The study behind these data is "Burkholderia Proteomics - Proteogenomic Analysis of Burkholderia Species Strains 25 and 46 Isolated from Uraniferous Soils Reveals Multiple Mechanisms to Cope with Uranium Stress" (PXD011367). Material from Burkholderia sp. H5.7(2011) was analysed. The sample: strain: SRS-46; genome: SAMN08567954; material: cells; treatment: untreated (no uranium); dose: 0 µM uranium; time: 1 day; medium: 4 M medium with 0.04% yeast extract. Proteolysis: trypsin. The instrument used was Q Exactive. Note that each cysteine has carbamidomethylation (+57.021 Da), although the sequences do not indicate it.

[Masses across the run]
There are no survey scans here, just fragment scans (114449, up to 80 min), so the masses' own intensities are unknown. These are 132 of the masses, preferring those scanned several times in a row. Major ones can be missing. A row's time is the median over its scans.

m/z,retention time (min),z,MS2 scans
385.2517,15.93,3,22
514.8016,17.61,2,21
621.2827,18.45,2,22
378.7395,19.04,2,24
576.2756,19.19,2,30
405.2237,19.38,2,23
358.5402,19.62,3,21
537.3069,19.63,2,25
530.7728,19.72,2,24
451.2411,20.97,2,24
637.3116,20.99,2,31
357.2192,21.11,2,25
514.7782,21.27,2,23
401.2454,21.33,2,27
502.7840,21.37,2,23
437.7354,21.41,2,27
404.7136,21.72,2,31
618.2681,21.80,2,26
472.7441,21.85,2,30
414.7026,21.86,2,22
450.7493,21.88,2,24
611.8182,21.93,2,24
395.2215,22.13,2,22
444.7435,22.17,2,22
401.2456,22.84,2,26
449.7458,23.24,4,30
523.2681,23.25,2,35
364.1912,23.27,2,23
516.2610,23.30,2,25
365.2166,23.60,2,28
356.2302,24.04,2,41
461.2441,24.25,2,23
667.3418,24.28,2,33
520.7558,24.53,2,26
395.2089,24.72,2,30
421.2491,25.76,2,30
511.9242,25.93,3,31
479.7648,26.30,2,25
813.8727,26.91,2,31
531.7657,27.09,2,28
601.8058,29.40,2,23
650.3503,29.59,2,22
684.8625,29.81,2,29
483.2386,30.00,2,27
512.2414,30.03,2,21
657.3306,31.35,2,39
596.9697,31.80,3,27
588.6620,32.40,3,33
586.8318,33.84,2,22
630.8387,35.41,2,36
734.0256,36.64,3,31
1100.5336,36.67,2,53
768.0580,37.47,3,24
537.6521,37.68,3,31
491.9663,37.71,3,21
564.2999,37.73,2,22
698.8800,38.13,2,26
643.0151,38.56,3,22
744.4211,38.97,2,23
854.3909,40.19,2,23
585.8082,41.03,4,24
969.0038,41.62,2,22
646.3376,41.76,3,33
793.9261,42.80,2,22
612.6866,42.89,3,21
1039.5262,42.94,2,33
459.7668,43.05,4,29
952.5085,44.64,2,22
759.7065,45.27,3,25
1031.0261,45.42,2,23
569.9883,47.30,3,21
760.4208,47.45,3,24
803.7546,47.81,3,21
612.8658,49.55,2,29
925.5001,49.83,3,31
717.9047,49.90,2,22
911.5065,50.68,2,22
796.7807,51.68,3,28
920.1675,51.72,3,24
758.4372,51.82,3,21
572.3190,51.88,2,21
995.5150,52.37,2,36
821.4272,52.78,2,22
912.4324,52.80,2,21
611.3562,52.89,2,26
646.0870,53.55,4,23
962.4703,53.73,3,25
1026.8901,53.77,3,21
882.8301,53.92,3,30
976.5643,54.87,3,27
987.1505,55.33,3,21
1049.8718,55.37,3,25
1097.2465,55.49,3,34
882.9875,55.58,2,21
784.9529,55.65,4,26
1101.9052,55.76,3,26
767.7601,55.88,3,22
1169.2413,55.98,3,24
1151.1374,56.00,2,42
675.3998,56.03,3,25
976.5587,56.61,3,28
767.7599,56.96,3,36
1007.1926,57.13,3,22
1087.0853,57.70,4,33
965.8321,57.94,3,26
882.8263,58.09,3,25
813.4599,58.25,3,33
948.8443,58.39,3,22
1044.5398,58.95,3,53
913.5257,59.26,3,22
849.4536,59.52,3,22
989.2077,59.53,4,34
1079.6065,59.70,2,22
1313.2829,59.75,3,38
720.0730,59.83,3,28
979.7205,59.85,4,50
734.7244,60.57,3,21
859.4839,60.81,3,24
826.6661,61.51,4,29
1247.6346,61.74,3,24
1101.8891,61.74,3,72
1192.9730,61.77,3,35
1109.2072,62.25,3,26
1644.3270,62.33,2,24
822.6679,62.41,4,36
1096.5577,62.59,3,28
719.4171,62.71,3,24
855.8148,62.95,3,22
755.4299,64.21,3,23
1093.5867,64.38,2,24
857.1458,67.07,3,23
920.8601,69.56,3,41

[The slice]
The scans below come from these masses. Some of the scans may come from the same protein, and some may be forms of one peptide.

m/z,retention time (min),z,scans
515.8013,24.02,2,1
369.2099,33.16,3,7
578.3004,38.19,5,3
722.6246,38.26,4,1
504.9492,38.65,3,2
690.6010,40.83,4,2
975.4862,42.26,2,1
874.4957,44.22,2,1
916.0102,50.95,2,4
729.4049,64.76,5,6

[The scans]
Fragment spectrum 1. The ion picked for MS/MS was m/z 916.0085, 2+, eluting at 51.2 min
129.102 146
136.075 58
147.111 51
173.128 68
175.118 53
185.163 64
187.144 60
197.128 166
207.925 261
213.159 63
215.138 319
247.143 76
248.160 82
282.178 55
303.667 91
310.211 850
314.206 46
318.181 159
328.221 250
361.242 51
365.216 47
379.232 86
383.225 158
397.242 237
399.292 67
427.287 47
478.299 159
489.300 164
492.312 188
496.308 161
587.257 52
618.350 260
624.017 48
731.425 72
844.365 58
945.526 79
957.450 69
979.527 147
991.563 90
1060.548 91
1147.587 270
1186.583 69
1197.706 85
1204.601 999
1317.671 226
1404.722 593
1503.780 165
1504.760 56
Identified fragments:
ion	m/z
y1-H2O	129.102
y1	147.111
int(IV-CO)	185.163
a2	187.144
b2-H2O	197.128
int(IV)	213.159
b2	215.138
y2	248.160
b3-H2O	310.211
int(TIV)	314.206
b3	328.221
y3	361.242
a4	399.292
b4	427.287
y4	489.300
b5-H2O	496.308
y5	618.350
y6	731.425
y8	945.526
y9	1060.548
y10	1147.587
y11-H2O	1186.583
y11	1204.601
y12	1317.671
y13	1404.722
y14	1503.780
Candidates, best first:
* LTIVSIGSDDVIEQITK	99%
Protein: Acetolactate synthase small subunit (ilvN, A0AA88Z4H4, Burkholderia cepacia)

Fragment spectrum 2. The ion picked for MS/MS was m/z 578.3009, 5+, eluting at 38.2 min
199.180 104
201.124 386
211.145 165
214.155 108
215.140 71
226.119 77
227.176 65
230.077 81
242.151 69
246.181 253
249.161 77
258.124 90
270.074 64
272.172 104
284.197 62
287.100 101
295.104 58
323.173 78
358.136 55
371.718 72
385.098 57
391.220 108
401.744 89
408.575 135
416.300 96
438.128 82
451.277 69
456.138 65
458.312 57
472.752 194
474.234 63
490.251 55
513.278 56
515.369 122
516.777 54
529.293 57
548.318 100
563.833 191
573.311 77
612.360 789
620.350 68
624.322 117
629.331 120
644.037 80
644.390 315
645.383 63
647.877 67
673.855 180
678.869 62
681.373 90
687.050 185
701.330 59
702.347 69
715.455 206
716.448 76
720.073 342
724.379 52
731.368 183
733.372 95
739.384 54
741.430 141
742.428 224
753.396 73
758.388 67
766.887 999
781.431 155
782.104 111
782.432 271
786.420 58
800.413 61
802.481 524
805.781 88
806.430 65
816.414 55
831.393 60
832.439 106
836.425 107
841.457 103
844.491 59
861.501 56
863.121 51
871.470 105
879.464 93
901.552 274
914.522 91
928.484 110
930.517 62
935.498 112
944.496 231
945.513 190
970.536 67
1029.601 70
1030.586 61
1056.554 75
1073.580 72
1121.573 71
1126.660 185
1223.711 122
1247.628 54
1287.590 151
Identified fragments:
ion	m/z
int(DNG)	287.100
int(PPQ)	323.173
b4	358.136
y7²⁺	401.744
y11³⁺	408.575
y3	416.300
y8²⁺	451.277
b5-NH3	456.138
y4	515.369
y10²⁺	563.833
y11²⁺	612.360
y17³⁺	620.350
y18³⁺	644.037
y12²⁺	647.877
y19³⁺	687.050
y6	715.455
y20³⁺	720.073
y21³⁺	782.104
y21³⁺ M+1	782.432
y7	802.481
y22³⁺	805.781
y16²⁺	861.501
y24³⁺	863.121
y8	901.552
y9	1029.601
y10	1126.660
y11	1223.711
Candidates, best first:
* ADNGDAWVEAHGEKLAPPQVSAEVLRK	99%
Protein: Chaperone protein DnaK (dnaK, A0AA40RAK0, Burkholderia ubonensis)

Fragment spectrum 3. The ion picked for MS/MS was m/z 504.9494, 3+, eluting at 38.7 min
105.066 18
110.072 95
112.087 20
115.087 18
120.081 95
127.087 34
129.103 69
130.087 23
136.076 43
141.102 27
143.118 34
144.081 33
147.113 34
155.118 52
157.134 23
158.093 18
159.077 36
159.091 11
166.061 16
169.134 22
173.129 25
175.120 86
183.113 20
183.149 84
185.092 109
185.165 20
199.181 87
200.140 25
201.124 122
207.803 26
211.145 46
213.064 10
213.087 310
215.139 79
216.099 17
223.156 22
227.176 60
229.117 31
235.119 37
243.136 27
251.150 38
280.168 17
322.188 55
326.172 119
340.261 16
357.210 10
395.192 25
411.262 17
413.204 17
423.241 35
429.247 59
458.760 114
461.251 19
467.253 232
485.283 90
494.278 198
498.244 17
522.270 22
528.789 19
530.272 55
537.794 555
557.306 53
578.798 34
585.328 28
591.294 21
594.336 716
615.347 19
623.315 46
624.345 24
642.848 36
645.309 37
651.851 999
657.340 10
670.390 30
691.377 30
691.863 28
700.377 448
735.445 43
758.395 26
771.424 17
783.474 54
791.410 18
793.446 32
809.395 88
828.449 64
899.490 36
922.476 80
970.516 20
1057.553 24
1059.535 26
Identified fragments:
ion	m/z
Imm-R-NH3	112.087
Imm-F	120.081
y1-NH3	158.093
int(SA)	159.077
int(LS-CO)	173.129
y1	175.120
int(LS-H2O)	183.113
a2	183.149
int(PD-CO)	185.092
int(LS)	201.124
b2	211.145
int(PD)	213.087
int(DL)	229.117
b3	326.172
int(PDLS)	413.204
y8²⁺	423.241
y9²⁺	458.760
y14³⁺	467.253
y5	485.283
y10²⁺	494.278
y11-H2O²⁺	528.789
y11²⁺	537.794
y12-H2O²⁺	585.328
y12²⁺	594.336
y13-H2O²⁺	642.848
y13²⁺	651.851
y14-H2O²⁺	691.377
y14-NH3²⁺	691.863
y14²⁺	700.377
y7-NH3	771.424
y8-NH3	828.449
y9-NH3	899.490
y10-NH3	970.516
y11-NH3	1057.553
Candidates, best first:
* LPDLSAAGFRPVGGR	99%
Protein: Anti-sigma factor (DPR02_38050, A0AAQ0JFG9, Burkholderia cepacia)
Looks chimeric with: LILLGAPGAGK, charge 2, m/z 505.32; its peaks: y1 147.113, b2 227.176, b3 340.261, y5 429.247, y7 557.306, y8 670.390, y9 783.474

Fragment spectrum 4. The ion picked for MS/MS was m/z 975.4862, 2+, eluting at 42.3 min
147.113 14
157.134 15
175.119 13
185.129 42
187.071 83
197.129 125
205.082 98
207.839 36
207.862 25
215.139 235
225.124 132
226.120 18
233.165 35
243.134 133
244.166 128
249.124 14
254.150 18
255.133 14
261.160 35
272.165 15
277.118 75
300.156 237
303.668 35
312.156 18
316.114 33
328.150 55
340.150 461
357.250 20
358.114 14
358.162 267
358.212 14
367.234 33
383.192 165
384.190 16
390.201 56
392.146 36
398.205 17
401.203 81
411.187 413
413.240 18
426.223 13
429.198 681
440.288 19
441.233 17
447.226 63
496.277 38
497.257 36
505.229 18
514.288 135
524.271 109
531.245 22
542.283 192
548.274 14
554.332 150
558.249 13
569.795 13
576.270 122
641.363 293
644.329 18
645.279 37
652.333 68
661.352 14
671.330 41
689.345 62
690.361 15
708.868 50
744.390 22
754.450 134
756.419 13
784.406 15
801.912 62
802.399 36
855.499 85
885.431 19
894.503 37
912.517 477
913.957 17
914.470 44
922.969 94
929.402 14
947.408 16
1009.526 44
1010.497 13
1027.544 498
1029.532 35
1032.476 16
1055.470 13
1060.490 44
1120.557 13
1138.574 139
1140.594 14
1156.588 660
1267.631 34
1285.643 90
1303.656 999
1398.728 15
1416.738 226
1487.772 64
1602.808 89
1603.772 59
Identified fragments: none made
Candidates, best first: no reliable match

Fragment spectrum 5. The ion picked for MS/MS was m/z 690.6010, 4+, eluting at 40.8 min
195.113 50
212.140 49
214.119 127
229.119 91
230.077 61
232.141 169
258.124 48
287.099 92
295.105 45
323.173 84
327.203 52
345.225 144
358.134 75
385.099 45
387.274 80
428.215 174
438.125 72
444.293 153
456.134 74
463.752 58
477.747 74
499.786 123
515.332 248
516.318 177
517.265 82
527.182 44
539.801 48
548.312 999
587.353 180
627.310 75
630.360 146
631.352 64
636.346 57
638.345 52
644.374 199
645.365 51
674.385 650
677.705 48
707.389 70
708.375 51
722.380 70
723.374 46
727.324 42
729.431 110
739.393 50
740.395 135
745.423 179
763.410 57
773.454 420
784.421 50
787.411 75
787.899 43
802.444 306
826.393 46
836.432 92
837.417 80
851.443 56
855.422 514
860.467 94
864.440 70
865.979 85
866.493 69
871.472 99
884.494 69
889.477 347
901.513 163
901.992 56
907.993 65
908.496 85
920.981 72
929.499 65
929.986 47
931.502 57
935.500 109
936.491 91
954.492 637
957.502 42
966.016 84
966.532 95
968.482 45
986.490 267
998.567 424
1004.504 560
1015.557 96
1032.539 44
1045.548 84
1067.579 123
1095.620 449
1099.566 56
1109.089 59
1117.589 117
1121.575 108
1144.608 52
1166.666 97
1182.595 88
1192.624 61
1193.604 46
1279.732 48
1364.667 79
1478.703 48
Compared with scan 2, the neutral mass is about 128.09 Da lighter. Shared peaks include scan 2's b4. Moved by the same mass: scan 2's y4 to 387.274 (y3 here), y6 to 587.353 (y5 here), y7 to 674.385 (y6 here), y8 to 773.454 (y7 here), y9 to 901.513 (y8 here).
Identified fragments:
ion	m/z
int(DNG)	287.099
int(PPQ)	323.173
b4	358.134
y3	387.274
b5-NH3	456.134
y9²⁺	499.786
y4	516.318
b6-NH3	527.182
y10-NH3²⁺	539.801
y10²⁺	548.312
y5	587.353
y6	674.385
y20³⁺	739.393
y7	773.454
y16²⁺	865.979
y8-NH3	884.494
y8	901.513
y18-NH3²⁺	957.502
y18²⁺	966.016
y9	998.567
y19²⁺	1015.557
y10	1095.620
y11	1166.666
y22-H2O²⁺	1192.624
y12	1279.732
Candidates, best first:
* ADNGDAWVEAHGEKLAPPQVSAEVLR	99%
Protein: Chaperone protein DnaK (dnaK, A0AA40RAK0, Burkholderia ubonensis)

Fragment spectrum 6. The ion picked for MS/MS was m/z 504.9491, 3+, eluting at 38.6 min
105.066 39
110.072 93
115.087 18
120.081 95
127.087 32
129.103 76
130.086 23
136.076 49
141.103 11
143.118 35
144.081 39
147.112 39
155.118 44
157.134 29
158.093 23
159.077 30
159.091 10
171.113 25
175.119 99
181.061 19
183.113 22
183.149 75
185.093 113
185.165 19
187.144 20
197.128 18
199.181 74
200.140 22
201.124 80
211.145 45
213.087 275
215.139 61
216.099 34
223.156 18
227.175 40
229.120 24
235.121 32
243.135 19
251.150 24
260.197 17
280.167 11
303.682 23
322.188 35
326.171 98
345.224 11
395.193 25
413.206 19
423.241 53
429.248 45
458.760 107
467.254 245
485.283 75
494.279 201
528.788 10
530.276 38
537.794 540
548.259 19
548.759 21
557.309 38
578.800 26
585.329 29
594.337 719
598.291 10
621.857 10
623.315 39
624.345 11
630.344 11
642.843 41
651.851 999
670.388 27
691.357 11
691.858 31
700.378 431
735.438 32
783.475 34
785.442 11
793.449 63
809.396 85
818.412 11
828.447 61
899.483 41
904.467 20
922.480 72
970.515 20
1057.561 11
Same precursor as scan 3 and at about the same time. The peaks in common include that scan's y8²⁺, y9²⁺, y10²⁺, y11²⁺, y12²⁺, y13²⁺, y14²⁺ and y14³⁺.
Identified fragments:
ion	m/z
Imm-F	120.081
y1-NH3	158.093
int(SA)	159.077
y1	175.119
int(LS-H2O)	183.113
a2	183.149
int(PD-CO)	185.093
int(PV)	197.128
int(LS)	201.124
b2	211.145
int(PD)	213.087
int(DL)	229.120
b3	326.171
int(PDLS)	413.206
y8²⁺	423.241
y9²⁺	458.760
y14³⁺	467.254
y5	485.283
y10²⁺	494.279
y11-H2O²⁺	528.788
y11²⁺	537.794
y12-H2O²⁺	585.329
y12²⁺	594.337
y13-H2O²⁺	642.843
y13²⁺	651.851
y14-NH3²⁺	691.858
y14²⁺	700.378
y8-NH3	828.447
y9-NH3	899.483
y10-NH3	970.515
y11-NH3	1057.561
Candidates, best first:
* LPDLSAAGFRPVGGR	99%
Protein: Anti-sigma factor (DPR02_38050, A0AAQ0JFG9, Burkholderia cepacia)
Looks chimeric with: LILLGAPGAGK, charge 2, m/z 505.32; its peaks: y1 147.112, b2 227.175, y5 429.248, y7 557.309, y8 670.388, y9 783.475

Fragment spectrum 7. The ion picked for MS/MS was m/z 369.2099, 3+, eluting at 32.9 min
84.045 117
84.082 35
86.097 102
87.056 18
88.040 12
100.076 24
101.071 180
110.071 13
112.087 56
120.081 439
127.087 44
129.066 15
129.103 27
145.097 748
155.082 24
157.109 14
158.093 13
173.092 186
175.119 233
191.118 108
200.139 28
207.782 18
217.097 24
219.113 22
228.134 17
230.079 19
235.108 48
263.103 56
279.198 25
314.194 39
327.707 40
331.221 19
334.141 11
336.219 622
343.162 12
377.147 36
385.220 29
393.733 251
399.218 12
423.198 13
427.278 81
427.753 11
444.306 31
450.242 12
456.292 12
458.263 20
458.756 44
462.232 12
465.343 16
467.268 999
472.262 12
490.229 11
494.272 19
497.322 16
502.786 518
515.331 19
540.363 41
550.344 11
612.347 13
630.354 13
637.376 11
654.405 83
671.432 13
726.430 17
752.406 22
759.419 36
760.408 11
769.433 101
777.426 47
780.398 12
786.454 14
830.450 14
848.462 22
Identified fragments:
ion	m/z
Imm-L/I	86.097
Imm-R-NH3	112.087
a2	145.097
b2-H2O	155.082
y1-H2O	157.109
y1-NH3	158.093
b2	173.092
y1	175.119
y4	456.292
y8-H2O²⁺	458.263
y8-NH3²⁺	458.756
y8²⁺	467.268
y9-NH3²⁺	494.272
y9²⁺	502.786
Candidates, best first:
* TATGYRPALR	90%
Protein: DNA polymerase (VL15_02825, A0A0J5X5S9, Burkholderia cepacia)

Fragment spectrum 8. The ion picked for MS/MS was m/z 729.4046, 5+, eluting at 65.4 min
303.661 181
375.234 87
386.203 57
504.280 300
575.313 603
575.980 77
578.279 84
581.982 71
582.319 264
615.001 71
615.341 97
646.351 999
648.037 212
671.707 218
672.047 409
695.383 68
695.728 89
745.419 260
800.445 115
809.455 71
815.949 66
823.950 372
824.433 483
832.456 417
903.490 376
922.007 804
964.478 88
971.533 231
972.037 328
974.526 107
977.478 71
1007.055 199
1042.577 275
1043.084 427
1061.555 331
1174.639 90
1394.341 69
Identified fragments: none made
Candidates, best first: not identified

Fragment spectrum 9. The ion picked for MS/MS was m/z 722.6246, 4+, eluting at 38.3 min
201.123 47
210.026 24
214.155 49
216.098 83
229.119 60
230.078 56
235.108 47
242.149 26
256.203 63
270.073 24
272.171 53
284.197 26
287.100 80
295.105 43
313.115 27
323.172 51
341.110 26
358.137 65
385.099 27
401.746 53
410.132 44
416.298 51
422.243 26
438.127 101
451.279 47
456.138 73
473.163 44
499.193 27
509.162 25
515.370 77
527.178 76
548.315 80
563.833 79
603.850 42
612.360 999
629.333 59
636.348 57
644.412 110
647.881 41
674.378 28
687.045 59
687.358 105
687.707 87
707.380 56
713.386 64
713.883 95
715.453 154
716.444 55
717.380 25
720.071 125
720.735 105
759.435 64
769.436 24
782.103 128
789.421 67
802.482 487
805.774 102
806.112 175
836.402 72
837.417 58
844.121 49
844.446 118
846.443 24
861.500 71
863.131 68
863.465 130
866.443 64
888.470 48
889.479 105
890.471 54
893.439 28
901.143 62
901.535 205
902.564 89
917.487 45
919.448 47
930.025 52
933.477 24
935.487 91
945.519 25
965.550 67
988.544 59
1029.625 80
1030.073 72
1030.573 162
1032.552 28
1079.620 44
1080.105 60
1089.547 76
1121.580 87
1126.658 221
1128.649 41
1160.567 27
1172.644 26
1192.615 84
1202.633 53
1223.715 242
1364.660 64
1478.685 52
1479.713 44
Same neutral mass as scan 2, in a different charge state and at about the same time. Recurring here: scan 2's y11²⁺, y12²⁺, y16²⁺, y19³⁺, y20³⁺, y21³⁺, y22³⁺ and y24³⁺.
Identified fragments:
ion	m/z
int(VE-CO)	201.123
int(VE)	229.119
int(DN)	230.078
int(DNG)	287.100
int(PPQ)	323.172
b4-NH3	341.110
b4	358.137
y7²⁺	401.746
y3	416.298
int(PPQV)	422.243
y8²⁺	451.279
b5-NH3	456.138
b5	473.163
y4	515.370
b6-NH3	527.178
y10²⁺	563.833
y11-NH3²⁺	603.850
y11²⁺	612.360
y5	644.412
y12²⁺	647.881
y19³⁺	687.045
y6	715.453
y20³⁺	720.071
y21³⁺	782.103
y7	802.482
y22³⁺	805.774
y22³⁺ M+1	806.112
y23³⁺	844.121
y16²⁺	861.500
y24³⁺	863.131
y24³⁺ M+1	863.465
y25³⁺	901.143
y8	901.535
y17²⁺	930.025
y18²⁺	965.550
y19²⁺	1030.073
y19²⁺ M+1	1030.573
y20²⁺	1079.620
y10	1126.658
y21²⁺	1172.644
y11	1223.715
Candidates, best first:
* ADNGDAWVEAHGEKLAPPQVSAEVLRK	99%
Protein: Chaperone protein DnaK (dnaK, A0AA40RAK0, Burkholderia ubonensis)

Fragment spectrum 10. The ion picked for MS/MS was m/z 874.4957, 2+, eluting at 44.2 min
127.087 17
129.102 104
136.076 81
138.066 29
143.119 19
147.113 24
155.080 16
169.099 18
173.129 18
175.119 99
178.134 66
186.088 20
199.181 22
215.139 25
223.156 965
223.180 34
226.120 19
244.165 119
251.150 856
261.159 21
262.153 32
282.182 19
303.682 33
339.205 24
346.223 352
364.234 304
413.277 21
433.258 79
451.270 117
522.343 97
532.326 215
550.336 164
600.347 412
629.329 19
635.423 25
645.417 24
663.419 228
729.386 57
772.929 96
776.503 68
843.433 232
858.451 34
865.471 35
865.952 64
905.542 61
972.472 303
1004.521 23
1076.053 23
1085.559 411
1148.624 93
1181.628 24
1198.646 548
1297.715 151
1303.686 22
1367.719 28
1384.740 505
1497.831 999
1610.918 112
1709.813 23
Identified fragments:
ion	m/z
int(PG-CO)	127.087
int(PG)	155.080
y1	175.119
a2	223.156
int(PGA)	226.120
b2	251.150
y2	262.153
int(PGAL)	339.205
b3-H2O	346.223
b3	364.234
int(IISV)	413.277
b4-H2O	433.258
b4	451.270
a5	522.343
b5-H2O	532.326
b5	550.336
y6	600.347
a6	635.423
b6-H2O	645.417
b6	663.419
y7	729.386
b7	776.503
y8	843.433
b8	905.542
y9	972.472
y10	1085.559
b10	1148.624
y11-NH3	1181.628
y11	1198.646
y12	1297.715
y13-NH3	1367.719
y13	1384.740
y14	1497.831
y15	1610.918
Candidates, best first:
* HIISVLLENEPGALSR	99%
Protein: Acetolactate synthase small subunit (ilvN, A0AA88Z4H4, Burkholderia cepacia)

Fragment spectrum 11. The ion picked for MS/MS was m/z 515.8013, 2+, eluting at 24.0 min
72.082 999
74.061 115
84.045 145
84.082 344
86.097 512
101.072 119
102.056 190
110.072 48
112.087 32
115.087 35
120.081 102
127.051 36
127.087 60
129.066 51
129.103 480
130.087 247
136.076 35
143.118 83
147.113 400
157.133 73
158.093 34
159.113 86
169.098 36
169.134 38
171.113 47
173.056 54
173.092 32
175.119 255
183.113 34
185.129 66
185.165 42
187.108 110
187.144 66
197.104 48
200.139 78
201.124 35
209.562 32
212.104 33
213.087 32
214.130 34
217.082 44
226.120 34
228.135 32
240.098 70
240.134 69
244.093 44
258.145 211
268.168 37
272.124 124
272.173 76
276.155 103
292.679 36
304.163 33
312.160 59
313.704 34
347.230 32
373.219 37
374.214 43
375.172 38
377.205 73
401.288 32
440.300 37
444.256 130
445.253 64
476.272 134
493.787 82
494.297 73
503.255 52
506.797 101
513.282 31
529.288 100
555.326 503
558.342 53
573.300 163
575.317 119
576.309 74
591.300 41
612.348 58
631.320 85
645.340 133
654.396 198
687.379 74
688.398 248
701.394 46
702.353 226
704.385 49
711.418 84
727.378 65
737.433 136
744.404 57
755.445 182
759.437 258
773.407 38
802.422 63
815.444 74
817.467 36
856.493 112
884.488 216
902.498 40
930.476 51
Identified fragments:
ion	m/z
Imm-V	72.082
Imm-T	74.061
Imm-E-H2O	84.045
Imm-K-NH3	84.082
Imm-L/I	86.097
Imm-E	102.056
Imm-R-NH3	112.087
y1-H2O	129.103
y1-NH3	130.087
y1	147.113
b2-NH3	197.104
b2	214.130
y2-H2O	258.145
y2	276.155
y3	377.205
b4	440.300
y4	476.272
parent-H2O²⁺	506.797
b5	555.326
y5	591.300
b6	654.396
y6	704.385
b7-H2O	737.433
b7	755.445
y7	817.467
a8	856.493
b8	884.488
Candidates, best first:
* GRIIDVTEK	99%
Protein: Acetolactate synthase small subunit (ilvN, A0AA88Z4H4, Burkholderia cepacia)
Looks chimeric with: DTIAQEAQR, charge 2, m/z 516.26; its peaks: y1 175.119, b2 217.082, y3 374.214, y4 503.255, y5 631.320, y6 702.353, y7 815.444

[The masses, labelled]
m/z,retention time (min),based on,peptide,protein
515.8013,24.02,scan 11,GRIIDVTEK,ilvN
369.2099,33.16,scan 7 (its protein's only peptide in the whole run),TATGYRPALR,DNA polymerase (A0A0J5X5S9) (rests on one peptide)
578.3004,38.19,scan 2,ADNGDAWVEAHGEKLAPPQVSAEVLRK,dnaK
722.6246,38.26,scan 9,ADNGDAWVEAHGEKLAPPQVSAEVLRK,dnaK
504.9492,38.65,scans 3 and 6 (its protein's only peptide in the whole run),LPDLSAAGFRPVGGR,Anti-sigma factor (A0AAQ0JFG9) (rests on one peptide)
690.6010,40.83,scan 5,ADNGDAWVEAHGEKLAPPQVSAEVLR,dnaK
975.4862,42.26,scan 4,unknown,-
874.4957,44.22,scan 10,HIISVLLENEPGALSR,ilvN
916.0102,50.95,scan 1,LTIVSIGSDDVIEQITK,ilvN
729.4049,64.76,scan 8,unknown,-

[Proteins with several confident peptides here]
- Scans 1, 10 and 11: 3 peptides of Acetolactate synthase small subunit (ilvN, A0AA88Z4H4, Burkholderia cepacia). These scans cover residues 3-18, 46-62 and 110-118 of its 163 residues.
- Scans 2, 5 and 9: 2 peptides of Chaperone protein DnaK (dnaK, A0AA40RAK0, Burkholderia ubonensis). These scans cover residues 96-122 of its 653 residues.